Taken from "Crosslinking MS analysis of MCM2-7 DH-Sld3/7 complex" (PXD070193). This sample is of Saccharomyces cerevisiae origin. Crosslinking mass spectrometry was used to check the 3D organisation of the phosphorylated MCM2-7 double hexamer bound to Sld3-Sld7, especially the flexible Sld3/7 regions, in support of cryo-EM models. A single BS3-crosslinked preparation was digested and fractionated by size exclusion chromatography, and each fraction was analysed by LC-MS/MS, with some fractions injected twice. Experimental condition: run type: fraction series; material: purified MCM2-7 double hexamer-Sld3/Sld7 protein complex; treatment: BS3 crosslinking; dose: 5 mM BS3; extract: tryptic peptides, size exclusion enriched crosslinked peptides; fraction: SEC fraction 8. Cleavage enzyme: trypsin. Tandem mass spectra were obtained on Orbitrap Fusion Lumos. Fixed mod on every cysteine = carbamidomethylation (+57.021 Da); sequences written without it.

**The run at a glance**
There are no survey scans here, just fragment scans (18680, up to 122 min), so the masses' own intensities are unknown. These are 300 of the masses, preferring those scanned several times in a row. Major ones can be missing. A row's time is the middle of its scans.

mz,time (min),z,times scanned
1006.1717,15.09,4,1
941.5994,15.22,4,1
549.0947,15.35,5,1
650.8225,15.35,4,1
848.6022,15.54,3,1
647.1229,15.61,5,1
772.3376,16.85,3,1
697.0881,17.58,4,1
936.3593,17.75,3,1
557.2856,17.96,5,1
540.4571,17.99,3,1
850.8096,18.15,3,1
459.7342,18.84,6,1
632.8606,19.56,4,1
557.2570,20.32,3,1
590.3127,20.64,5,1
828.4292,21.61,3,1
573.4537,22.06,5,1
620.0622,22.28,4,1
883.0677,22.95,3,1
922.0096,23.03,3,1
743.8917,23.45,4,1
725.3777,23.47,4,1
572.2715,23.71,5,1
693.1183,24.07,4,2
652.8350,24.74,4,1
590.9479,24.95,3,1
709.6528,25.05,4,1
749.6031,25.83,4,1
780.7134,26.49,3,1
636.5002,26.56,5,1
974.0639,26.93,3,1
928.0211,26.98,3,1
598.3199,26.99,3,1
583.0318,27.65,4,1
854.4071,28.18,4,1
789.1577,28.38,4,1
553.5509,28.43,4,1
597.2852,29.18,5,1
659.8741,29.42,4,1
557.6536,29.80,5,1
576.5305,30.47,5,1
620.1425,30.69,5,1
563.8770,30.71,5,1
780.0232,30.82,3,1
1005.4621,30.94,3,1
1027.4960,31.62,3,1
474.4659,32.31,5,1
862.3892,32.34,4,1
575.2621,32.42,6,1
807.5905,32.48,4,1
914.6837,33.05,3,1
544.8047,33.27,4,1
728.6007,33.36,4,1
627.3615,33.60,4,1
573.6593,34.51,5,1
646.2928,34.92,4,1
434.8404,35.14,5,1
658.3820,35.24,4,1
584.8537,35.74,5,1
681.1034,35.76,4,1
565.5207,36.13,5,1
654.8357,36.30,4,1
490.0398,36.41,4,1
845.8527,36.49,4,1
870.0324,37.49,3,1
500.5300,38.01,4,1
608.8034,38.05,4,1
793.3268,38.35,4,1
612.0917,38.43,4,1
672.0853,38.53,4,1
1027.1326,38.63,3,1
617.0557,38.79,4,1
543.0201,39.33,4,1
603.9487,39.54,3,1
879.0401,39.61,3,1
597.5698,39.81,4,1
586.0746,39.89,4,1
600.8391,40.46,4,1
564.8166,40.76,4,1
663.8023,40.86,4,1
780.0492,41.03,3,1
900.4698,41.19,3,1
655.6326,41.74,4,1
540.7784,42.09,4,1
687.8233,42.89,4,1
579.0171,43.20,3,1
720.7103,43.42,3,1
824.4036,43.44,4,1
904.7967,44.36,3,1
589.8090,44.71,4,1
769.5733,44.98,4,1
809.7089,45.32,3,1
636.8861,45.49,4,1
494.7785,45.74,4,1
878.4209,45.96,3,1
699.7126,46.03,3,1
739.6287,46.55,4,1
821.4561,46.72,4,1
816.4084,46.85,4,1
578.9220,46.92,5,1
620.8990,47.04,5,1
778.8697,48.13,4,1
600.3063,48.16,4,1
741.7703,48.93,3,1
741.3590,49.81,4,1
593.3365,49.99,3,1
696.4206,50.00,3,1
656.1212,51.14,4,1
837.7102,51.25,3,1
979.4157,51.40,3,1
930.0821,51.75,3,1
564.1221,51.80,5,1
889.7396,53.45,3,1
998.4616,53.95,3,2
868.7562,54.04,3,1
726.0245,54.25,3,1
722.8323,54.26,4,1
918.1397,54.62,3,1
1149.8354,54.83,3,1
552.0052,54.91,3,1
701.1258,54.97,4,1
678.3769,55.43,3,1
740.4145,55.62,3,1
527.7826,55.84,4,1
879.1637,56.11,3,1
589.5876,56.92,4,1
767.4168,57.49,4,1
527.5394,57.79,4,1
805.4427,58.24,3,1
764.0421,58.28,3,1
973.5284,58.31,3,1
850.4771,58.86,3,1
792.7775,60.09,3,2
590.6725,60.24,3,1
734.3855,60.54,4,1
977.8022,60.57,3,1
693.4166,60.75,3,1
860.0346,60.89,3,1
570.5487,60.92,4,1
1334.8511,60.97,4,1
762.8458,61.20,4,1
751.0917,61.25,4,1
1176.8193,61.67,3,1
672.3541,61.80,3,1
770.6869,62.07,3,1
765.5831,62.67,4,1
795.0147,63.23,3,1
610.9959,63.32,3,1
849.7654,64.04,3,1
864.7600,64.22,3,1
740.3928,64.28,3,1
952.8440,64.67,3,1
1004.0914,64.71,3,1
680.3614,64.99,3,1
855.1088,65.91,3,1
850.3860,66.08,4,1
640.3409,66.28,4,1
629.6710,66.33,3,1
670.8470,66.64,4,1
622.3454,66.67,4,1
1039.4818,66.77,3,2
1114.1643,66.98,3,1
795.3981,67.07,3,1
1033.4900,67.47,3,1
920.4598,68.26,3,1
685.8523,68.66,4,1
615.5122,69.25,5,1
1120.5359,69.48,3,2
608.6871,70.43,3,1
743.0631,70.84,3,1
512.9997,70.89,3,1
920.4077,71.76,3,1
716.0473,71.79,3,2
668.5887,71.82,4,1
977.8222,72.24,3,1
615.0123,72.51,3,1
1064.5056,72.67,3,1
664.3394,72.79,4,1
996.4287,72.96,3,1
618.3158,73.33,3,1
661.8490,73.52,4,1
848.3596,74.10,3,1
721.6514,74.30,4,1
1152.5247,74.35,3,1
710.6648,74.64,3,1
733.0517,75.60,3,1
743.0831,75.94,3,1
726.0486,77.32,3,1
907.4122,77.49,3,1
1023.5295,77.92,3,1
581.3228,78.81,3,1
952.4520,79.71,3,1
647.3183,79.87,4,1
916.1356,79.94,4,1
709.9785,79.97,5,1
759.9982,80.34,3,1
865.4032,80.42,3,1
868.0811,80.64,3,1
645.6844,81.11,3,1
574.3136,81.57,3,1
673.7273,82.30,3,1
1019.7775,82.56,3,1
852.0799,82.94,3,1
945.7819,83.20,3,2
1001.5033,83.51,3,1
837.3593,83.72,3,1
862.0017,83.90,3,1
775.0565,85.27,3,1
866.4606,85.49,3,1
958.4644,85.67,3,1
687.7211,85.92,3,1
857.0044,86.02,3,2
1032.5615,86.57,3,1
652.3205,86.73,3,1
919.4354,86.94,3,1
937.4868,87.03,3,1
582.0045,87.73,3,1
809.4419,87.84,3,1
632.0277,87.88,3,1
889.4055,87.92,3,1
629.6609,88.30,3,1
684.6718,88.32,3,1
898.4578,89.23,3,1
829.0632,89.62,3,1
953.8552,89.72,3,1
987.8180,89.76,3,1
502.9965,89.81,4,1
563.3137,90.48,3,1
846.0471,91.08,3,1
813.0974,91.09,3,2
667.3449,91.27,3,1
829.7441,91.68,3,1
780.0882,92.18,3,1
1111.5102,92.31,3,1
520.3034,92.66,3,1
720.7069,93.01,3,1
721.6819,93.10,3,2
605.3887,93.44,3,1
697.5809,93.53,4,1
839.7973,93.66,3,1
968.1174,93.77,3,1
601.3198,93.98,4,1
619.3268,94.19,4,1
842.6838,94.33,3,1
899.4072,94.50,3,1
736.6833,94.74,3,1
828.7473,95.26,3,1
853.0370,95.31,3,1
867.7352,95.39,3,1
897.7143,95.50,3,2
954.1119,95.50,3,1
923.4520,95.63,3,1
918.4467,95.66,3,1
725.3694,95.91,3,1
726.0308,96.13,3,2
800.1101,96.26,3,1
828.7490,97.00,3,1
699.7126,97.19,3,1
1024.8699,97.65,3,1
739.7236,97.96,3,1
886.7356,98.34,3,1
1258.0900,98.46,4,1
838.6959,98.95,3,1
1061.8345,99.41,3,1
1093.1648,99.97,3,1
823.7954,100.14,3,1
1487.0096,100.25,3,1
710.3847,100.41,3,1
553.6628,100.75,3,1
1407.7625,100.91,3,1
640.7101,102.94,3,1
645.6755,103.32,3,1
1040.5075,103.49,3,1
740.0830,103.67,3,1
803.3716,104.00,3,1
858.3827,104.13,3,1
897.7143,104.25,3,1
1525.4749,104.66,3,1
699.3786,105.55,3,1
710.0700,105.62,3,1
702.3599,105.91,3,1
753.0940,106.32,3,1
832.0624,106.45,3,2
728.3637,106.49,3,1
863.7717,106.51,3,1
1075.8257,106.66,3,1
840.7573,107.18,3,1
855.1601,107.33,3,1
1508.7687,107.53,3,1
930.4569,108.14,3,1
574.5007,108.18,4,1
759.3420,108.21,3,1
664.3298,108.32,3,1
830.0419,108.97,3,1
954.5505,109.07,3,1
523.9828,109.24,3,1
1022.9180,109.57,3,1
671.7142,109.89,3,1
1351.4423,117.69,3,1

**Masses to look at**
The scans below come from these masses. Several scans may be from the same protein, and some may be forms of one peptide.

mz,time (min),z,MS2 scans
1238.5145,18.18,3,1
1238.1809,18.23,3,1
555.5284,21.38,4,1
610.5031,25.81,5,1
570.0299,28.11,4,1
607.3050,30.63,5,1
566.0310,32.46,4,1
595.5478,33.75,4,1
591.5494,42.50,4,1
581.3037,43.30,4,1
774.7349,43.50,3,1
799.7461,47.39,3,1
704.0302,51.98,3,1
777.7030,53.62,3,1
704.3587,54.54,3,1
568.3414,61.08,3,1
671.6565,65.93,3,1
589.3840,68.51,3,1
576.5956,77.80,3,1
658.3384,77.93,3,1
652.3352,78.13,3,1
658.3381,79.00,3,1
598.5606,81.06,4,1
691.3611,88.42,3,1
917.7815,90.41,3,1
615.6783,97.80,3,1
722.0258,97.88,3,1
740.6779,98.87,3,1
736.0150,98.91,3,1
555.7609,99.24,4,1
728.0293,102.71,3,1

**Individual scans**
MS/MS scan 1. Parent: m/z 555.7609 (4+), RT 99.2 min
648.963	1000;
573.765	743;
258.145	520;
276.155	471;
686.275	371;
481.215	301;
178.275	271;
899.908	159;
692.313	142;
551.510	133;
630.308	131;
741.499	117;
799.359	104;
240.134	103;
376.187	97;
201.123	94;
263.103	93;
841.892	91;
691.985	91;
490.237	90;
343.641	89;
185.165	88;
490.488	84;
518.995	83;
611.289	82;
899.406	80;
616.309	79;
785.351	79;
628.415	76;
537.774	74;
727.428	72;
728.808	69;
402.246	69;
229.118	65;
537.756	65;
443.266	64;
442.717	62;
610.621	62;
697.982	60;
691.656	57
ID: FDILFLMLDIPSRDDDEK with a calcium ion in place of two protons (+37.947 Da) (unlocalised) - tentative, 40%; or anything else - tentative, 60%
From: DNA replication licensing factor MCM7 (MCM7, P38132), if the peptide is right
Assignments: y2 276.155, y8^2 481.215, y9^2 537.756, y16^4 490.237, y17^3 691.656, y17^4 518.995, b2 263.103, b3 376.187, y2-H2O 258.145, p-NH3^4 551.510, internal PSRDDD 686.275, y16^4 iso1 490.488, y17^3 iso1 691.985, y17^3 iso2 692.313

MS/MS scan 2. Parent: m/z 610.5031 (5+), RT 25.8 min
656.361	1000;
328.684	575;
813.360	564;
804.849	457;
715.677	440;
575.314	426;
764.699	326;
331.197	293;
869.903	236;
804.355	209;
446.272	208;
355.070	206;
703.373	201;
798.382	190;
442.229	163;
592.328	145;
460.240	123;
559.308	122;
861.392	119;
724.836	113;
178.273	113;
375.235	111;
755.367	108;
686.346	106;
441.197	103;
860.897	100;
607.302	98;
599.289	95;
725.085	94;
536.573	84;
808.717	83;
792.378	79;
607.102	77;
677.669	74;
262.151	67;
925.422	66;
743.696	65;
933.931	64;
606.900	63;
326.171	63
ID: LAEHVTYVHM(+15.99)HNKQPDLDFTPVEPSK - good, 90%
From: DNA replication licensing factor MCM7 (MCM7, P38132)
Assignments: y3 331.197, y4 460.240, y5 559.308, y6 656.361, y6^2 328.684, b10^2 599.289, b12^2 724.836, b18^3 715.677, b19^3 764.699, b20^3 798.382, y4-H2O 442.229, p-H2O^5 606.900, p-NH3^5 607.102, internal PDL 326.171, internal PDLD 441.197, p-NH3^5 iso1 607.302

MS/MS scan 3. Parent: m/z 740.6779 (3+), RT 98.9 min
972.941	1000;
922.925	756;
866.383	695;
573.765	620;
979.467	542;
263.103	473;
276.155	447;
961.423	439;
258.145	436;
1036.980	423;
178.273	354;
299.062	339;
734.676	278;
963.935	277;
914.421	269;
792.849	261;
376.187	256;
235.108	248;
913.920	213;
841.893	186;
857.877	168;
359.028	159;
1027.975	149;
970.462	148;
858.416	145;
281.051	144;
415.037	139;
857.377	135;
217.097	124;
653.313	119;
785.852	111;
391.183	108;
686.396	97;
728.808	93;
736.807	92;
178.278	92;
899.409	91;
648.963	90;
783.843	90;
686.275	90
ID: FDILFLMLDIPSRDDDEK and a calcium ion in place of two protons (+37.947 Da), position not fixed by the fragments - tentative, 40%; or anything else - tentative, 60%
From: DNA replication licensing factor MCM7 (MCM7, P38132), if the peptide is right
Assignments: y2 276.155, y3 391.183, y8 961.423, y13^2 792.849, y14^2 866.383, y15^2 922.925, y16^2 979.467, y16^3 653.313, y17^2 1036.980, b2 263.103, b3 376.187, b16^2 972.941, y2-H2O 258.145, y13-H2O^2 783.843, y14-H2O^2 857.377, y14-NH3^2 857.877, y15-H2O^2 913.920, y16-H2O^2 970.462, y17-H2O^2 1027.975, b16-H2O^2 963.935, a2 235.108, p-H2O^3 734.676, internal PSRDDD 686.275, y15-H2O^2 iso1 914.421

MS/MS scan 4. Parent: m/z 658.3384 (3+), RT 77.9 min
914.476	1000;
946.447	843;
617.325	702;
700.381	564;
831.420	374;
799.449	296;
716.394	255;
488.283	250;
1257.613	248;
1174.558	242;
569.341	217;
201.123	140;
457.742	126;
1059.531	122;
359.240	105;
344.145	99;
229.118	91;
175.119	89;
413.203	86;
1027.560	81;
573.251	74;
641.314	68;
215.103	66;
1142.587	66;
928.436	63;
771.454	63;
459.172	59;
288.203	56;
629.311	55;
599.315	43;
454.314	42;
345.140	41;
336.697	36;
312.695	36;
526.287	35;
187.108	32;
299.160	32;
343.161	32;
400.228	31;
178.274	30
ID: LRLADMVDIDDVEEALR - firm, 99%
From: DNA replication licensing factor MCM7 (MCM7, P38132)
Assignments: y1 175.119, y2 288.203, y3 359.240, y4 488.283, y5 617.325, y6 716.394, y7 831.420, y8 946.447, y9 1059.531, y10 1174.558, b4 454.314, b5 569.341, b6 700.381, b7 799.449, b7^2 400.228, b8 914.476, b8^2 457.742, b9 1027.560, b10 1142.587, b11 1257.613, b11^2 629.311, y5-H2O 599.315, y8-H2O 928.436, a7 771.454, internal VD-CO 187.108, internal DI-CO 201.123, internal VD 215.103, internal DI 229.118, internal DID 344.145, internal DIDD 459.172

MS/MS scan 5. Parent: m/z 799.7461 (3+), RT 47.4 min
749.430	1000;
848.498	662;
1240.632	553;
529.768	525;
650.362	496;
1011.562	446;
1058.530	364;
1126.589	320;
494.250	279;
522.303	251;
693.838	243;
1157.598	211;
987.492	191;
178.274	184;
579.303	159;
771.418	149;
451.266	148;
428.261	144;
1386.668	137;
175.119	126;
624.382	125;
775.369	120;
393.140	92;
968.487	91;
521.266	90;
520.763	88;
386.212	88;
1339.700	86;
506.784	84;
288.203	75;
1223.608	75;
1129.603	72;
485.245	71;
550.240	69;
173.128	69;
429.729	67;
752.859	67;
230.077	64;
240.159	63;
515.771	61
ID: TK(+42.01)RPVM(+15.99)SEAVNDYVVQAYIR - fair, 65%; or (+42.01)-TKRPVM(+15.99)SEAVNDYVVQAYIR - speculative, 25%
Localization is not certain.
From: DNA replication licensing factor MCM7 (MCM7, P38132)
Assignments, assuming the first: y1 175.119, y2 288.203, y3 451.266, y4 522.303, y5 650.362, y6 749.430, y7 848.498, y8 1011.562, y9 1126.589, y10 1240.632, y11 1339.700, b3 428.261, b5 624.382, b6 771.418, b6^2 386.212, b7^2 429.729, b8 987.492, b8^2 494.250, b9 1058.530, b9^2 529.768, b10 1157.598, b10^2 579.303, b12 1386.668, b12^2 693.838, b13^2 775.369, y10-NH3 1223.608, b8-H2O^2 485.245, b9-H2O^2 520.763, a10 1129.603, internal ND 230.077, internal NDY 393.140, b9-H2O^2 iso1 521.266

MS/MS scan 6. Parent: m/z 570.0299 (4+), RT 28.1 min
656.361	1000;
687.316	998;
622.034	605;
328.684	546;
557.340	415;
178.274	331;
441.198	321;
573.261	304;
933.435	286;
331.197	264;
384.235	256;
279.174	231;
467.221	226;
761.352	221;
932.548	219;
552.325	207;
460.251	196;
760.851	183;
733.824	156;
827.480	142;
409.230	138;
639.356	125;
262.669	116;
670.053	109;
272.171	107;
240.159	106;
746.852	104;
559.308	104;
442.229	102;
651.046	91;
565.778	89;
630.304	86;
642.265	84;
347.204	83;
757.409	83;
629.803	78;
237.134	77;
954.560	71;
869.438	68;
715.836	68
Compared with scan 2, this peptide measures about 771.39 Da lighter. Shared peaks include that scan's y3, y5, y6 and y6^2.
ID: VHM(+15.99)HNK(+42.01)QPDLDFTPVEPSK - good, 95%
From: DNA replication licensing factor MCM7 (MCM7, P38132)
Assignments: y3 331.197, y5 559.308, y6 656.361, y6^2 328.684, y7 757.409, b2 237.134, b7 933.435, b7^2 467.221, b9^2 573.261, b10^2 629.803, b11^2 687.316, b12^2 760.851, y4-H2O 442.229, b7-CH4SO 869.438, p-NH3^4 565.778, internal PDLD 441.198, b10^2 iso1 630.304, b12^2 iso1 761.352

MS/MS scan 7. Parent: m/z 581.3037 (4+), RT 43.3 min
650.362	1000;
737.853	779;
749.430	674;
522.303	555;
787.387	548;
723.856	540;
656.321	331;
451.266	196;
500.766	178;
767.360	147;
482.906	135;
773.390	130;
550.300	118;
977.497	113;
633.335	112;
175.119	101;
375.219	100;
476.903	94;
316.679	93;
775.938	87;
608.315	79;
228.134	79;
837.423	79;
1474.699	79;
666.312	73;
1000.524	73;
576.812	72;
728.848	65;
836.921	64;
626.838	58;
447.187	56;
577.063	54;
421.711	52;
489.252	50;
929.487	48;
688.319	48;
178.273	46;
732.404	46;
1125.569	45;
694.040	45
ID: TKRPVMSEAVN(-17.03)DYVVQAYIR - fair, 75%; or anything else - speculative, 25%
From: DNA replication licensing factor MCM7 (MCM7, P38132), if the peptide is right
Assignments: y1 175.119, y3 451.266, y4 522.303, y5 650.362, y6 749.430, y6^2 375.219, b8 929.487, b9 1000.524, b9^2 500.766, b10^2 550.300, b12^2 656.321, b13 1474.699, b13^2 737.853, b14^2 787.387, b15^2 836.921, y5-NH3 633.335, y6-NH3 732.404, b13-H2O^2 728.848, internal VQ 228.134, internal VMSE 447.187, b15^2 iso1 837.423

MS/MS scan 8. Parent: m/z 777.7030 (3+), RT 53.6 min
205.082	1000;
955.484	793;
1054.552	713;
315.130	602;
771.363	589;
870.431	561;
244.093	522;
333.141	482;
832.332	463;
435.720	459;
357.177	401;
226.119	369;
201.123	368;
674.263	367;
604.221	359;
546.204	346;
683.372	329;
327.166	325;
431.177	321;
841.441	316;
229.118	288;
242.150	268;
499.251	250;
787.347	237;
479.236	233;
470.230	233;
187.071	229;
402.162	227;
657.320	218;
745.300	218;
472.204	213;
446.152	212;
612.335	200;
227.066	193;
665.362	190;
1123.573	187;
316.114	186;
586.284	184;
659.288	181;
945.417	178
ID: LAPQTTASANVSAQDSDIDLQDA - good, 90%
From: DNA replication licensing factor MCM7 (MCM7, P38132)
Assignments: y2 205.082, y3 333.141, b6 612.335, b7 683.372, b9 841.441, b10 955.484, b11 1054.552, y2-H2O 187.071, y3-H2O 315.130, y3-NH3 316.114, b7-H2O 665.362, b12-H2O 1123.573, internal DI-CO 201.123, internal PQ 226.119, internal DI 229.118, internal LQ 242.150, internal QD 244.093, internal PQT 327.166, internal DLQ 357.177, internal SAQD 402.162, internal DSDI 431.177, internal QDSD 446.152, internal DLQD 472.204, internal PQTTA 499.251, internal PQTTAS 586.284

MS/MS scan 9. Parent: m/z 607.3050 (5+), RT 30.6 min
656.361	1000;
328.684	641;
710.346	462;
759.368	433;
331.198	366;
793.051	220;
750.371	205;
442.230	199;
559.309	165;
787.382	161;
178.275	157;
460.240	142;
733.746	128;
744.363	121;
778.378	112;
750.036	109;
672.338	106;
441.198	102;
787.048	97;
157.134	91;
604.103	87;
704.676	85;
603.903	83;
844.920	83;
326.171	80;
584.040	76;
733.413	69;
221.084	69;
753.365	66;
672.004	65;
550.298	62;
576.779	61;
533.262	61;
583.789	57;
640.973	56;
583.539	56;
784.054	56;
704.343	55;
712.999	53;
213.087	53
Compared with scan 2, this peptide measures about 15.99 Da lighter. Recurring here: that scan's y3, y4, y5, y6 and y6^2. Moved by the same mass, divided by the ion's charge: scan 2's b18^3 to 710.346, b19^3 to 759.368, b20^3 to 793.051.
ID: LAEHVTYVHMHNKQPDLDFTPVEPSK - good, 90%
From: DNA replication licensing factor MCM7 (MCM7, P38132)
Assignments: y3 331.198, y4 460.240, y5 559.309, y6 656.361, y6^2 328.684, b5 550.298, b14^2 844.920, b17^3 672.004, b18^3 710.346, b19^3 759.368, b20^3 793.051, y4-H2O 442.230, a2 157.134, p-NH3^5 603.903, internal PD 213.087, internal PDL 326.171, internal PDLD 441.198, p-NH3^5 iso1 604.103, b17^3 iso1 672.338

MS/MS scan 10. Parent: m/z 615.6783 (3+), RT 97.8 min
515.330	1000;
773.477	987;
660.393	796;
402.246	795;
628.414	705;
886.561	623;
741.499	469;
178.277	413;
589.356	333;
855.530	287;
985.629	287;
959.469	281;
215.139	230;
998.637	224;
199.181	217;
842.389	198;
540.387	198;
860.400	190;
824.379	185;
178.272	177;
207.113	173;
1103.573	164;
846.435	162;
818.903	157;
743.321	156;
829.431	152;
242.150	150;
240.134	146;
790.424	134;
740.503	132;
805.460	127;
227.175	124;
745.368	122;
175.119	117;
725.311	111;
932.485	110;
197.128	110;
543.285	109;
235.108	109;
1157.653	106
ID: EIGDGTTSVVIIASELLK - good, 90%
From: T-complex protein 1 subunit alpha (TCP1, P12612)
Assignments: y5 589.356, y6 660.393, y7 773.477, y8 886.561, y9 985.629, b9 860.400, b10 959.469, b8-H2O 743.321, b9-H2O 842.389, a2 215.139

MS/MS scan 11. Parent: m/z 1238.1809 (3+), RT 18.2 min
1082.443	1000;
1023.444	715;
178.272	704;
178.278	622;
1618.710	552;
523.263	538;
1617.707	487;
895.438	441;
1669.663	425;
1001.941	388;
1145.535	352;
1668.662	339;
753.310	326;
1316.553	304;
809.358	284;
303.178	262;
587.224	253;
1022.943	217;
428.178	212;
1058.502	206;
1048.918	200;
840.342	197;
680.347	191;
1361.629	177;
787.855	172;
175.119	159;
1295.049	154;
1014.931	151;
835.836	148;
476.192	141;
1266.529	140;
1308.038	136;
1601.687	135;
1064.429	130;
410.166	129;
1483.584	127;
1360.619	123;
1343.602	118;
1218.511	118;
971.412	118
ID: GGQGHGCVSGGQPSGCGQPESNPCSQSYSQR(+0.98)GYGAR - tentative, 40%; or anything else - tentative, 60%
Assignments: y1 175.119, y3 303.178, y5 523.263, y6 680.347, y8 895.438, y9 1058.502, y10 1145.535, y12 1360.619, y14 1617.707, y14^2 809.358, y18^2 1022.943, b8 753.310, b9 840.342, b12 1082.443, b14 1266.529, b16 1483.584, b18 1668.662, y12-NH3 1343.602, b12-H2O 1064.429, internal PESN 428.178, internal PSGCGQ 587.224, y12 iso1 1361.629, y14 iso1 1618.710, b18 iso1 1669.663

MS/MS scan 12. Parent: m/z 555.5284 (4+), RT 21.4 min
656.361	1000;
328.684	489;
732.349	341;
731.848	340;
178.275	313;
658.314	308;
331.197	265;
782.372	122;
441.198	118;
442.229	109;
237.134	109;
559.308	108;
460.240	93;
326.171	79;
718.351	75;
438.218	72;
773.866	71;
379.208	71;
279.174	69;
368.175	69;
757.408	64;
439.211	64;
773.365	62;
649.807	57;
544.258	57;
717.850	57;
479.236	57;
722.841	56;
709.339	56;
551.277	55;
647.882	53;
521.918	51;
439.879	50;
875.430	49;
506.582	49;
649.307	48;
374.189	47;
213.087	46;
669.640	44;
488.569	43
Relative to scan 9, the neutral mass is about 813.40 Da lighter. Shared peaks include that scan's y3, y4, y5, y6 and y6^2. Moved by the same mass, divided by the ion's charge: that scan's b14^2 to 438.218 (b7^2 here), b18^3 to 439.211 (b11^3 here), b20^3 to 521.918 (b13^3 here).
ID: VHMHNKQPDLDFTPVEPSK - firm, 99%
From: DNA replication licensing factor MCM7 (MCM7, P38132)
Assignments: y3 331.197, y4 460.240, y5 559.308, y6 656.361, y6^2 328.684, y7 757.408, y7^2 379.208, b2 237.134, b3 368.175, b6^2 374.189, b7 875.430, b7^2 438.218, b9^2 544.258, b11^2 658.314, b11^3 439.211, b12^2 731.848, b13^2 782.372, b13^3 521.918, y4-H2O 442.229, b11-H2O^2 649.307, b11-NH3^2 649.807, b12-H2O^2 722.841, b13-H2O^2 773.365, internal PD 213.087, internal PDL 326.171, internal PDLD 441.198, b12^2 iso1 732.349, b13-H2O^2 iso1 773.866

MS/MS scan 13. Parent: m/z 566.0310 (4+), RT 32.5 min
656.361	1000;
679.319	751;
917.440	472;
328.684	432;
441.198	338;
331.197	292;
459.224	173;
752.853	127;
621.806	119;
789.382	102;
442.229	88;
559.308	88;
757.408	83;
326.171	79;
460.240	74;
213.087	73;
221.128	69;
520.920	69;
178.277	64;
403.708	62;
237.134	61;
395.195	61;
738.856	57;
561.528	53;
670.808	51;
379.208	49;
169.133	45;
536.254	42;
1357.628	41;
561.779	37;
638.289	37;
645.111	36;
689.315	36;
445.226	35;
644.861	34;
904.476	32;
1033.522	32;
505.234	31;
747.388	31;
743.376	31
Relative to scan 6, the neutral mass is about 16.00 Da lighter. Recurring here: that scan's b2, y3, y5, y6, y6^2 and y7. Moved by the same mass, divided by the ion's charge: that scan's b7 to 917.440, b7^2 to 459.224, b10^2 to 621.806, b11^2 to 679.319, b12^2 to 752.853.
ID: VHMHNK(+42.01)QPDLDFTPVEPSK - firm, 99%
From: DNA replication licensing factor MCM7 (MCM7, P38132)
Assignments: y3 331.197, y4 460.240, y5 559.308, y6 656.361, y6^2 328.684, y7 757.408, y7^2 379.208, y8 904.476, b2 237.134, b4 505.234, b6 789.382, b6^2 395.195, b7 917.440, b7^2 459.224, b10^2 621.806, b11 1357.628, b11^2 679.319, b12^2 752.853, y4-H2O 442.229, b11-NH3^2 670.808, p-H2O^4 561.528, p-NH3^4 561.779, internal PD 213.087, internal PDL 326.171, internal PDLD 441.198, internal PDLDFT 689.315

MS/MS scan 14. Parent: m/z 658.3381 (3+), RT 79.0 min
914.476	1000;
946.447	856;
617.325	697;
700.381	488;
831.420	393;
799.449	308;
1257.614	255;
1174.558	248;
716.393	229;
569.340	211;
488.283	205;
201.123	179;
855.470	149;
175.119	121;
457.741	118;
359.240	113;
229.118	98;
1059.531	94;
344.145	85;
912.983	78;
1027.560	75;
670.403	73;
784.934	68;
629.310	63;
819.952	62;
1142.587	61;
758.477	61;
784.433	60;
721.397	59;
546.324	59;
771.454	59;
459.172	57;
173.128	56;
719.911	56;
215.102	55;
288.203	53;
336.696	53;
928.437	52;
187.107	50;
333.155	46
Same precursor as scan 4. Shared peaks include that scan's y3, y4, y5, y6, y7, y8, y9 and y10.
ID: LRLADMVDIDDVEEALR - firm, 99%
From: DNA replication licensing factor MCM7 (MCM7, P38132)
Assignments: y1 175.119, y2 288.203, y3 359.240, y4 488.283, y5 617.325, y6 716.393, y7 831.420, y8 946.447, y9 1059.531, y10 1174.558, b5 569.340, b6 700.381, b7 799.449, b8 914.476, b8^2 457.741, b9 1027.560, b10 1142.587, b11 1257.614, b11^2 629.310, y8-H2O 928.437, a7 771.454, internal VD-CO 187.107, internal DI-CO 201.123, internal VD 215.102, internal DI 229.118, internal DID 344.145, internal DIDD 459.172

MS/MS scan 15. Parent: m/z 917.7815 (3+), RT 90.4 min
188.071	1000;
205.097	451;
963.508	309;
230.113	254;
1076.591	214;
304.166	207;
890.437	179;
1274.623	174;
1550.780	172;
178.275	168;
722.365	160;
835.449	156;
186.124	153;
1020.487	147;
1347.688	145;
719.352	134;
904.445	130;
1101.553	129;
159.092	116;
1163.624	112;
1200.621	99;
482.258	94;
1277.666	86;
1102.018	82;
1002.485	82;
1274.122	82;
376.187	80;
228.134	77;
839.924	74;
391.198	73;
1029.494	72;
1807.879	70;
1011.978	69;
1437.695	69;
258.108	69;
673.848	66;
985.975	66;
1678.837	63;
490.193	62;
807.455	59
ID: LRGFTM(+15.99)LQLSNCIQEYSYLNVW - firm, 99%
From: DNA replication licensing factor MCM7 (MCM7, P38132)
Assignments: y1 205.097, y2 304.166, b6 722.365, b7 835.449, b8 963.508, b8^2 482.258, b9 1076.591, b10 1163.624, b11 1277.666, b12 1437.695, b12^2 719.352, b13 1550.780, b14 1678.837, b14^2 839.924, b15 1807.879, b15^2 904.445, b16^2 985.975, b17^2 1029.494, b21^2 1274.122, b17-H2O^2 1020.487, b18-H2O^2 1102.018, a7 807.455, internal LN 228.134, internal QE-CO 230.113, internal QE 258.108, internal YLN 391.198, immonium W 159.092, b21^2 iso1 1274.623

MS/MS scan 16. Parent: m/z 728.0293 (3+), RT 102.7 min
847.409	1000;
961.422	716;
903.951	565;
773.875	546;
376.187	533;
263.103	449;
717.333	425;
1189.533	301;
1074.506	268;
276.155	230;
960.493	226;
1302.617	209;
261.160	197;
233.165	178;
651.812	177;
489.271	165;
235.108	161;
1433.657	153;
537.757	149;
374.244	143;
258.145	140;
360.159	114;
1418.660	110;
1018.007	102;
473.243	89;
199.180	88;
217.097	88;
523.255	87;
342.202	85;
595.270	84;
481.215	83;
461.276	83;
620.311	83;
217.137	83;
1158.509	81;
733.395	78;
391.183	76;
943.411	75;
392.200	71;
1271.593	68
ID: FDILFLMLDIPSRDDDEK - firm, 99%
From: DNA replication licensing factor MCM7 (MCM7, P38132)
Assignments: y2 276.155, y3 391.183, y8 961.422, y8^2 481.215, y9 1074.506, y9^2 537.757, y10 1189.533, y10^2 595.270, y11 1302.617, y11^2 651.812, y12 1433.657, y12^2 717.333, y13^2 773.875, y14^2 847.409, y15^2 903.951, y16^2 960.493, y17^2 1018.007, b2 263.103, b3 376.187, b4 489.271, y2-H2O 258.145, y8-H2O 943.411, a2 235.108, a4 461.276, internal LF-CO 233.165, internal LF 261.160, internal DIL 342.202, internal MLD 360.159, internal ILF 374.244, internal FLM 392.200, internal LMLD 473.243

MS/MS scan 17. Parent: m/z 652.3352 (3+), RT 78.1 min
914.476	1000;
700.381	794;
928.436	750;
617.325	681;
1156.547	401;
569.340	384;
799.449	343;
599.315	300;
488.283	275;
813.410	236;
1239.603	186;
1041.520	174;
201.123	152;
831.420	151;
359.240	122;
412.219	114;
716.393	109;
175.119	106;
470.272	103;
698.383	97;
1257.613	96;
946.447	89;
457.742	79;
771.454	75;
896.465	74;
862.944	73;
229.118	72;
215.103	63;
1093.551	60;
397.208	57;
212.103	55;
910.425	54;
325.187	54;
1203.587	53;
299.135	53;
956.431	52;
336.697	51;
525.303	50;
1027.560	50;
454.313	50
Against scan 14, this peptide measures about 18.01 Da lighter. Shared peaks include scan 14's b8^2, b9, y1, y3, y4, y5, y6 and y7. Shifted by that mass: that scan's b11 to 1239.603, y8 to 928.436, y9 to 1041.520, y10 to 1156.547.
ID: LRLADMVDID(-18.01)DVEEALR - tentative, 60%; or LRLADMVDIDD(-18.01)VEEALR - speculative, 30%
Localization is not certain.
From: DNA replication licensing factor MCM7 (MCM7, P38132)
Assignments, assuming the first: y1 175.119, y3 359.240, y4 488.283, y5 617.325, y6 716.393, y7 831.420, y8 928.436, y9 1041.520, y10 1156.547, b4 454.313, b5 569.340, b6 700.381, b7 799.449, b8 914.476, b8^2 457.742, b9 1027.560, b11 1239.603, y4-H2O 470.272, y5-H2O 599.315, y6-H2O 698.383, y7-H2O 813.410, y8-H2O 910.425, b8-H2O 896.465, a7 771.454, internal DI-CO 201.123, internal VD 215.103, internal DI 229.118

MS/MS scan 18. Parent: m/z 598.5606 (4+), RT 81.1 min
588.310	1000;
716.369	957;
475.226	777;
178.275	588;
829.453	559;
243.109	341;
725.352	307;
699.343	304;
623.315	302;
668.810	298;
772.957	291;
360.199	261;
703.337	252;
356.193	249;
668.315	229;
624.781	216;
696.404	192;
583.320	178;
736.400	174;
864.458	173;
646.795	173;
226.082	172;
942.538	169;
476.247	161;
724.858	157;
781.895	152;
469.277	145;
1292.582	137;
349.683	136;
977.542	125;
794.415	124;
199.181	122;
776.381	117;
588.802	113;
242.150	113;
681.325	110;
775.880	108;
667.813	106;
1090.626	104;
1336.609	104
ID: NQILNLTTDNANILLQIDNAR + an aluminium ion in place of three protons (+23.958 Da) (site open) - good, 90%
Assignments: y3 360.199, y4 475.226, y5 588.310, y6 716.369, y7 829.453, y8 942.538, b2 243.109, b3 356.193, b4 469.277, b5 583.320, b6 696.404, b12 1336.609, y6-NH3 699.343, y6-H2O^2 349.683, b2-NH3 226.082, internal QI 242.150

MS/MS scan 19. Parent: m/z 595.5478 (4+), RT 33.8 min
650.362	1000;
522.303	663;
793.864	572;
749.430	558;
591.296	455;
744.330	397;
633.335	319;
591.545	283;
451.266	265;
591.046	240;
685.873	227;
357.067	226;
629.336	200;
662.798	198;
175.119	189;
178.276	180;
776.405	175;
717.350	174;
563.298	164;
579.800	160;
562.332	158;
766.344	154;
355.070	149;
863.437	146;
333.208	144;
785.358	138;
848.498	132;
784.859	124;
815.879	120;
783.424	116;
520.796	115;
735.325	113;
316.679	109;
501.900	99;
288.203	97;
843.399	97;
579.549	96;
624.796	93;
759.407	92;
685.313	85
ID: TKRPVM(+15.99)SEAVNDYVVQAYIR plus an aluminium ion in place of three protons (+23.958 Da), site not determined - tentative, 40%; or anything else - tentative, 60%
From: DNA replication licensing factor MCM7 (MCM7, P38132), if the peptide is right
Assignments: y1 175.119, y2 288.203, y3 451.266, y4 522.303, y5 650.362, y6 749.430, y7 848.498, y18^3 717.350, b13^2 766.344, b14^2 815.879, y5-NH3 633.335, p-CH4SO^4 579.549, p-H2O^4 591.046, p-NH3^4 591.296, p-CH4SO^4 iso1 579.800, p-NH3^4 iso1 591.545

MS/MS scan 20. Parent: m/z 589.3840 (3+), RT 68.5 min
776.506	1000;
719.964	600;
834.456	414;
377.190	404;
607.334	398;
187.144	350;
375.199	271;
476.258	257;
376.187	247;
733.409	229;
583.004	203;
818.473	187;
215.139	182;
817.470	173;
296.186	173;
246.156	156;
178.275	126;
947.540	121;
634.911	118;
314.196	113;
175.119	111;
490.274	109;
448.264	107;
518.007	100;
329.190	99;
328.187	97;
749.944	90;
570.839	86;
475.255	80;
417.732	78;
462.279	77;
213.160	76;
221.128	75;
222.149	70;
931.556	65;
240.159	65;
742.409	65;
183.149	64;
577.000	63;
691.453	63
ID: TLLGIIRLSQALAKLR - good, 90%
From: DNA replication licensing factor MCM7 (MCM7, P38132)
Assignments: y1 175.119, y11^2 634.911, y12^2 691.453, y13^2 719.964, y14^2 776.506, y14^3 518.007, b2 215.139, a2 187.144

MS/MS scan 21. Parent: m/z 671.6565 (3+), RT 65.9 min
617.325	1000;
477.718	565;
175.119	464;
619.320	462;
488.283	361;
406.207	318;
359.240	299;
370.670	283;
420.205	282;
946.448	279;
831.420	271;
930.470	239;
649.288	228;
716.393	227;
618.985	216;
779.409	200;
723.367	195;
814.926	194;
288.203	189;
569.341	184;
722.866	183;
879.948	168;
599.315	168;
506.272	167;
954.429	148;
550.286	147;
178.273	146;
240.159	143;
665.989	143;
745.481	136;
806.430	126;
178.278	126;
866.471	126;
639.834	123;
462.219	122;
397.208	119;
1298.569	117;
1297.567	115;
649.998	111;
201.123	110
Relative to scan 4, the neutral mass is about 39.95 Da heavier. Recurring here: scan 4's y1, y2, y3, y4, y5, y6, y7 and y8. Moved by the same mass, divided by the ion's charge: that scan's b8 to 954.429, b8^2 to 477.718, b11 to 1297.567, b11^2 to 649.288.
ID: LRLADM(+15.99)VDIDDVEEALR, carrying an aluminium ion in place of three protons (+23.958 Da) at an undetermined site - good, 90%
From: DNA replication licensing factor MCM7 (MCM7, P38132)
Assignments: y1 175.119, y2 288.203, y3 359.240, y4 488.283, y5 617.325, y6 716.393, y7 831.420, y8 946.448, b5 569.341, b8 954.429, b8^2 477.718, b11 1297.567, b11^2 649.288, y5-H2O 599.315, b11 iso1 1298.569

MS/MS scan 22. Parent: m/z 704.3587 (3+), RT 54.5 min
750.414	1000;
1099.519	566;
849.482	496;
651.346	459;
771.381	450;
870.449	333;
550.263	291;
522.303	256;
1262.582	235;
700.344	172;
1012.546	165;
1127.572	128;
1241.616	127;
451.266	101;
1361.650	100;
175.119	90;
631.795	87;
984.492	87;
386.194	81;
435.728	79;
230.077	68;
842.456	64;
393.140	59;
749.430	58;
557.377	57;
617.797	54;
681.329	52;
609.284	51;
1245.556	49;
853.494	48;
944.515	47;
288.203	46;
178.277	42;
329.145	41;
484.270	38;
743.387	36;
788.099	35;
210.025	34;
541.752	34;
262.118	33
ID: RPVMSEAVNDYVVQ(+0.98)AYIR - firm, 99%
From: DNA replication licensing factor MCM7 (MCM7, P38132)
Assignments: y1 175.119, y2 288.203, y3 451.266, y4 522.303, y5 651.346, y6 750.414, y7 849.482, y8 1012.546, y9 1127.572, y10 1241.616, b4 484.270, b6 700.344, b7 771.381, b7^2 386.194, b8 870.449, b8^2 435.728, b9 984.492, b10 1099.519, b10^2 550.263, b11 1262.582, b11^2 631.795, b12 1361.650, b12^2 681.329, b10-NH3^2 541.752, b11-NH3 1245.556, a7 743.387, a8 842.456, internal ND 230.077, internal VND 329.145, internal NDY 393.140

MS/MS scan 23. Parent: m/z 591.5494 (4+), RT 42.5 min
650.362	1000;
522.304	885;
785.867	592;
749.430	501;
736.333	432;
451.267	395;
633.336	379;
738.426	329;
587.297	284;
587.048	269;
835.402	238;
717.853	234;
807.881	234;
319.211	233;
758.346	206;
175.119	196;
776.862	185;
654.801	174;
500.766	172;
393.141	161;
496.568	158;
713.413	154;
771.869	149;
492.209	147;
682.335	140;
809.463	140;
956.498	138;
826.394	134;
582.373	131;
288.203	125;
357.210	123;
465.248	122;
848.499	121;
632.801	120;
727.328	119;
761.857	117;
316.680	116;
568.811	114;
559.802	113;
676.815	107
Relative to scan 22, the neutral mass is about 252.11 Da heavier. Recurring here: scan 22's y1, y2, y3 and y4.
ID: TKRPVMSEAVNDYVVQAYIR with an aluminium ion in place of three protons (+23.958 Da) (unlocalised) - good, 90%
From: DNA replication licensing factor MCM7 (MCM7, P38132)
Assignments: y1 175.119, y2 288.203, y3 451.267, y4 522.304, y5 650.362, y6 749.430, y7 848.499, y10^2 632.801, y11^2 682.335, y12^2 717.853, b5 582.373, b6 713.413, b6^2 357.210, b8^2 465.248, b9^2 500.766, b12^2 676.815, b13^2 758.346, b14^2 807.881, y5-NH3 633.336, p-H2O^4 587.048, p-NH3^4 587.297

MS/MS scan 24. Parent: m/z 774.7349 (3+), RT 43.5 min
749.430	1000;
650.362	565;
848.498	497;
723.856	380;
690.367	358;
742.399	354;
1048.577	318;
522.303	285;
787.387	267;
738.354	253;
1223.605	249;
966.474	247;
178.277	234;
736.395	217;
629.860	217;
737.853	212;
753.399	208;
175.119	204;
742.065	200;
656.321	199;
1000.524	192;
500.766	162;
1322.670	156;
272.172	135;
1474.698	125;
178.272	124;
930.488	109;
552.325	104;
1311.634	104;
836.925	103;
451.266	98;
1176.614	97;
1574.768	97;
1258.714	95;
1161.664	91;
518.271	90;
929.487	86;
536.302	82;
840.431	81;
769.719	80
Relative to scan 23, this peptide measures about 40.99 Da lighter. The peaks in common include scan 23's b9^2, y1, y3, y4, y5, y6 and y7. Shifted by that mass, divided by the ion's charge: that scan's b12^2 to 656.321, b13^2 to 737.853, b14^2 to 787.387.
ID: TKRPVMSEAVN(-17.03)DYVVQAYIR - fair, 75%; or anything else - speculative, 25%
From: DNA replication licensing factor MCM7 (MCM7, P38132), if the peptide is right
Assignments: y1 175.119, y3 451.266, y4 522.303, y5 650.362, y6 749.430, y7 848.498, y10 1223.605, y11 1322.670, b8 929.487, b9 1000.524, b9^2 500.766, b12 1311.634, b12^2 656.321, b13 1474.698, b13^2 737.853, b14^2 787.387, b15^2 836.925, b13^2 iso1 738.354

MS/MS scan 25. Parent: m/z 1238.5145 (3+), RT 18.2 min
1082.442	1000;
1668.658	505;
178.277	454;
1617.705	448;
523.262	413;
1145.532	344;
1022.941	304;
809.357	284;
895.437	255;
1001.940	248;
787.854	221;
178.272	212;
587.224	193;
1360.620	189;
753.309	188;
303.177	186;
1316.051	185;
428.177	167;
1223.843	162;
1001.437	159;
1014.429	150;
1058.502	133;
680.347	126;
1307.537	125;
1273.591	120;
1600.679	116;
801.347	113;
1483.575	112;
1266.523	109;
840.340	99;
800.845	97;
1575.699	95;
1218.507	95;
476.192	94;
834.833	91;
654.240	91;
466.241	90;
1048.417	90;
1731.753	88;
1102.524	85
ID: GGQGHGCVSGGQPSGCGQPESN(+0.98)PCSQSYSQR(+0.98)GYGAR - fair, 65%; or GGQGHGCVSGGQPSGCGQ(+0.98)PESNPCSQSYSQR(+0.98)GYGAR - speculative, 25%
Localization is not certain.
Assignments, assuming the first: y3 303.177, y4 466.241, y5 523.262, y6 680.347, y8 895.437, y9 1058.502, y10 1145.532, y11 1273.591, y12 1360.620, y14 1617.705, y14^2 809.357, b7 654.240, b8 753.309, b9 840.340, b12 1082.442, b14 1266.523, b16 1483.575, b18 1668.658, b18^2 834.833, y14-NH3 1600.679, y14-NH3^2 800.845, y18-H2O^2 1014.429, y24-H2O^2 1307.537, internal PSGCGQ 587.224, y14-NH3^2 iso1 801.347

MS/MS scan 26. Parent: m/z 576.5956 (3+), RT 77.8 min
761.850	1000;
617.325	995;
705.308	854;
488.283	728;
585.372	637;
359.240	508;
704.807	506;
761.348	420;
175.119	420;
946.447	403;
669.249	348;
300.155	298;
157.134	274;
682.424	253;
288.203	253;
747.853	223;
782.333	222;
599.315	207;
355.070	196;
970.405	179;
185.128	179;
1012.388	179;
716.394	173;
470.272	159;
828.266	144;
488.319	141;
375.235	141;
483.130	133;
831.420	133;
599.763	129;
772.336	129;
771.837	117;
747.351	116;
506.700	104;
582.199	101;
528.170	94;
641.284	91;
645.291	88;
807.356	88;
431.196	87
Compared with scan 14, this peptide measures about 245.23 Da lighter. The peaks in common include scan 14's y1, y2, y3, y4, y5, y6 and y7. Shifted by that mass: that scan's b11 to 1012.388 (b9 here).
ID: LADMVDIDDVEEALR plus an aluminium ion in place of three protons (+23.958 Da), site not determined - good, 90%
From: DNA replication licensing factor MCM7 (MCM7, P38132)
Assignments: y1 175.119, y2 288.203, y3 359.240, y4 488.283, y5 617.325, y6 716.394, y7 831.420, y8 970.405, y10^2 599.763, y13^2 772.336, b2 185.128, b3 300.155, b4 431.196, b6 645.291, b9 1012.388, y4-H2O 470.272, y5-H2O 599.315, a2 157.134, internal DID(+23.96)D 483.130

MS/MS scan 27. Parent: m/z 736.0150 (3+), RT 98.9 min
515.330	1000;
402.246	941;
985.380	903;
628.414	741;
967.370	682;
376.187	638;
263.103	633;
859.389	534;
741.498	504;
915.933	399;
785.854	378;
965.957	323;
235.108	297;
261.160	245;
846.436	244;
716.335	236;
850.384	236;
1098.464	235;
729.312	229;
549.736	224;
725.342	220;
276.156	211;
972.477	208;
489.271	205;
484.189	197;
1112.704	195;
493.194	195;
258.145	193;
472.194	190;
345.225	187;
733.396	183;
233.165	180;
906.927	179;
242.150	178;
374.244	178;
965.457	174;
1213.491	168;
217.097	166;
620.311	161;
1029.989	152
Relative to scan 16, the neutral mass is about 23.96 Da heavier. Shared peaks include that scan's b2, b3, b4 and y2. Moved by the same mass, divided by the ion's charge: scan 16's y8 to 985.380, y8^2 to 493.194, y9 to 1098.464, y9^2 to 549.736, y10 to 1213.491.
ID: FDILFLMLDIPSRDDDEK plus an aluminium ion in place of three protons (+23.958 Da), site not determined - good, 90%
From: DNA replication licensing factor MCM7 (MCM7, P38132)
Assignments: y2 276.156, y8 985.380, y8^2 493.194, y9 1098.464, y9^2 549.736, y10 1213.491, y12^2 729.312, y13^2 785.854, y14^2 859.389, y15^2 915.933, y16^2 972.477, y17^2 1029.989, b2 263.103, b3 376.187, b4 489.271, y2-H2O 258.145, y8-H2O 967.370, y8-H2O^2 484.189, y14-H2O^2 850.384, y15-H2O^2 906.927, a2 235.108, internal LF-CO 233.165, internal LF 261.160, internal ILF 374.244

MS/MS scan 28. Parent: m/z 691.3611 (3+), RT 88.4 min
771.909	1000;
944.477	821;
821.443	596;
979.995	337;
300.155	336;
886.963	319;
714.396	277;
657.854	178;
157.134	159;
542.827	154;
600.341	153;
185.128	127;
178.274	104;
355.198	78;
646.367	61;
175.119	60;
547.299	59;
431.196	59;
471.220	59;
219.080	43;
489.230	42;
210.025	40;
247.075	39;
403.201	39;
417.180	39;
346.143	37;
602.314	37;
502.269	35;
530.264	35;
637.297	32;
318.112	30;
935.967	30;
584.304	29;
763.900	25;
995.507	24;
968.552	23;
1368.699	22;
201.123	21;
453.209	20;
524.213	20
Compared with scan 26, this peptide measures about 344.30 Da heavier. Recurring here: scan 26's b2, b3, b4 and y1. Shifted by that mass, divided by the ion's charge: scan 26's y10^2 to 771.909 (y13^2 here), y13^2 to 944.477 (y16^2 here).
ID: LADMVDIDDVEEALRLVR - firm, 99%
From: DNA replication licensing factor MCM7 (MCM7, P38132)
Assignments: y1 175.119, y9^2 542.827, y10^2 600.341, y11^2 657.854, y12^2 714.396, y13^2 771.909, y14^2 821.443, y15^2 886.963, y16^2 944.477, y17^2 979.995, b2 185.128, b3 300.155, b4 431.196, b5 530.264, y8-NH3 968.552, y16-NH3^2 935.967, a2 157.134, a4 403.201, a5 502.269, internal DM-CO 219.080, internal DM 247.075, internal ADM 318.112, internal DMV 346.143, internal ADMV 417.180

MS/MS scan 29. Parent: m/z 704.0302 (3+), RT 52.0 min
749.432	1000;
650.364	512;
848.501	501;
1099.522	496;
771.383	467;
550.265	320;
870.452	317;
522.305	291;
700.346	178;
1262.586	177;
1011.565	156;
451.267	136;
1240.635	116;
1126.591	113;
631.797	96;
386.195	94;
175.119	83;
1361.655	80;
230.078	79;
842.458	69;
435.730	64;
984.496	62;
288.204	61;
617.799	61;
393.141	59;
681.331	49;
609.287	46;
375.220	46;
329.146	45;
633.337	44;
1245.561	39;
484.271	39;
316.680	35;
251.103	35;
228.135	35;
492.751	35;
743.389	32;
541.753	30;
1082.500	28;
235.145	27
Compared with scan 22, this peptide measures about 0.99 Da lighter. Shared peaks include that scan's b11, b11^2, b12, b12^2, y1, y2, y3 and y4. Shifted by that mass: that scan's y5 to 650.364, y6 to 749.432, y7 to 848.501, y8 to 1011.565, y9 to 1126.591.
ID: RPVMSEAVNDYVVQAYIR - firm, 99%
From: DNA replication licensing factor MCM7 (MCM7, P38132)
Assignments: y1 175.119, y2 288.204, y3 451.267, y4 522.305, y5 650.364, y6 749.432, y6^2 375.220, y7 848.501, y8 1011.565, y9 1126.591, y10 1240.635, b4 484.271, b6 700.346, b7 771.383, b7^2 386.195, b8 870.452, b8^2 435.730, b9 984.496, b9^2 492.751, b10 1099.522, b10^2 550.265, b11 1262.586, b11^2 631.797, b12 1361.655, b12^2 681.331, y5-NH3 633.337, b10-NH3 1082.500, b10-NH3^2 541.753, b11-NH3 1245.561, a7 743.389, a8 842.458, internal VQ 228.135, internal ND 230.078, internal VND 329.146, internal NDY 393.141

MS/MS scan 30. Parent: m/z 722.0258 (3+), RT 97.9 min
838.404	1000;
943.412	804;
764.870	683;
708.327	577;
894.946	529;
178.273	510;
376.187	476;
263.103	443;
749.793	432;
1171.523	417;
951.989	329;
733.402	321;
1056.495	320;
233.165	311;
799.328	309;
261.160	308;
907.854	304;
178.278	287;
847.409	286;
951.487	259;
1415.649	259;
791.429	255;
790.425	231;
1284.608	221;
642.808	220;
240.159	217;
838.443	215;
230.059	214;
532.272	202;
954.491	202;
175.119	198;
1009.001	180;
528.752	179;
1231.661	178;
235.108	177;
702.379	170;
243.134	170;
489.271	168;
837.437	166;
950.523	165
ID: FDILFLMLDIPSRDD(-18.01)DEK - speculative, 20%; or FDILFLMLDIPSRDDD(-18.01)EK - speculative, 20%; or FDILFLMLDIPSRD(-18.01)DDEK - speculative, 20%; or FDILFLMLDIPS(-18.01)RDDDEK - speculative, 15%; or anything else - speculative, 25%
Localization is not certain.
From: DNA replication licensing factor MCM7 (MCM7, P38132), if the peptide is right
Assignments, assuming the first: y8 943.412, y9 1056.495, y9^2 528.752, y10 1171.523, y11 1284.608, y11^2 642.808, y12 1415.649, y12^2 708.327, y13^2 764.870, y14^2 838.404, y15^2 894.946, y16^2 951.487, y17^2 1009.001, b2 263.103, b3 376.187, b4 489.271, a2 235.108, internal LF-CO 233.165, internal LF 261.160, y16^2 iso1 951.989

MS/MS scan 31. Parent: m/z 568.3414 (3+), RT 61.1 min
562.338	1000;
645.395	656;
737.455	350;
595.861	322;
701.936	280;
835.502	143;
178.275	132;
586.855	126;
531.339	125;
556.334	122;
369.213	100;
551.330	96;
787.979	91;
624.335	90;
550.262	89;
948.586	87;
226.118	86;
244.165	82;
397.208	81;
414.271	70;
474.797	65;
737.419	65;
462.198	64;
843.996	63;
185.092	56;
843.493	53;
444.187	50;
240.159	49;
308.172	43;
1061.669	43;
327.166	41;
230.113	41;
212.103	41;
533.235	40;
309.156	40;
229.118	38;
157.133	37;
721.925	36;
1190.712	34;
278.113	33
ID: no confident match

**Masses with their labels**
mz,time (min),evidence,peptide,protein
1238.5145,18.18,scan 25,GGQGHGCVSGGQPSGCGQPESN(+0.98)PCSQSYSQR(+0.98)GYGAR (site uncertain),-
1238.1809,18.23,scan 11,GGQGHGCVSGGQPSGCGQPESNPCSQSYSQR(+0.98)GYGAR (only a guess),-
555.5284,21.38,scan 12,VHMHNKQPDLDFTPVEPSK,MCM7
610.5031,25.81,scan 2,LAEHVTYVHM(+15.99)HNKQPDLDFTPVEPSK,MCM7
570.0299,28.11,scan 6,VHM(+15.99)HNK(+42.01)QPDLDFTPVEPSK,MCM7
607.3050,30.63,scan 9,LAEHVTYVHMHNKQPDLDFTPVEPSK,MCM7
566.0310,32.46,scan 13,VHMHNK(+42.01)QPDLDFTPVEPSK,MCM7
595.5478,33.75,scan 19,TKRPVM(+15.99)SEAVNDYVVQAYIR with an aluminium ion in place of three protons (+23.958 Da) (unlocalised) (only a guess),"MCM7, if the peptide is right"
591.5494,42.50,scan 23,"TKRPVMSEAVNDYVVQAYIR plus an aluminium ion in place of three protons (+23.958 Da), site not determined",MCM7
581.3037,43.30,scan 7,TKRPVMSEAVN(-17.03)DYVVQAYIR (uncertain),"MCM7, if the peptide is right"
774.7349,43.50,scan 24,TKRPVMSEAVN(-17.03)DYVVQAYIR (uncertain),"MCM7, if the peptide is right"
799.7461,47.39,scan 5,TK(+42.01)RPVM(+15.99)SEAVNDYVVQAYIR (site uncertain),MCM7
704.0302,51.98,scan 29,RPVMSEAVNDYVVQAYIR,MCM7
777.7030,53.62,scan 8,LAPQTTASANVSAQDSDIDLQDA,MCM7
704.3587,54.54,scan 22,RPVMSEAVNDYVVQ(+0.98)AYIR,MCM7
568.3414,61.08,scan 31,not assigned,-
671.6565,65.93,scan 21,LRLADM(+15.99)VDIDDVEEALR with an aluminium ion in place of three protons (+23.958 Da); the site is not settled,MCM7
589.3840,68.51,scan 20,TLLGIIRLSQALAKLR,MCM7
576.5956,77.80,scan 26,LADMVDIDDVEEALR + an aluminium ion in place of three protons (+23.958 Da) (site open),MCM7
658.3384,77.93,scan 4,LRLADMVDIDDVEEALR,MCM7
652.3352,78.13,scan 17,LRLADMVDID(-18.01)DVEEALR (site uncertain),MCM7
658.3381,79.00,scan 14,LRLADMVDIDDVEEALR,MCM7
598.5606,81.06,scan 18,NQILNLTTDNANILLQIDNAR + an aluminium ion in place of three protons (+23.958 Da) (site open),-
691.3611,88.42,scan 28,LADMVDIDDVEEALRLVR,MCM7
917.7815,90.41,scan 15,LRGFTM(+15.99)LQLSNCIQEYSYLNVW,MCM7
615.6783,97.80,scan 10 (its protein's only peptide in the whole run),EIGDGTTSVVIIASELLK,TCP1 (rests on one peptide)
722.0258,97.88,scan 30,FDILFLMLDIPSRDD(-18.01)DEK (only a guess),"MCM7, if the peptide is right"
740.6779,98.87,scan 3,FDILFLMLDIPSRDDDEK with a calcium ion in place of two protons (+37.947 Da) (unlocalised) (only a guess),"MCM7, if the peptide is right"
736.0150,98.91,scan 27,"FDILFLMLDIPSRDDDEK plus an aluminium ion in place of three protons (+23.958 Da), site not determined",MCM7
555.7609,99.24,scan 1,"FDILFLMLDIPSRDDDEK plus a calcium ion in place of two protons (+37.947 Da), site not determined (only a guess)","MCM7, if the peptide is right"
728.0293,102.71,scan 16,FDILFLMLDIPSRDDDEK,MCM7

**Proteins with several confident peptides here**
- Scans 2, 4, 5, 6, 8, 9, 12, 13, 14, 15, 16, 17, 20, 21, 22, 23, 26, 27, 28 and 29: 11 peptides of DNA replication licensing factor MCM7 (MCM7, P38132). These scans cover residues 594-637, 647-666, 688-721, 771-792 and 823-845 of its 845 residues. Scans 1, 3, 7, 19, 24 and 30 may belong here too.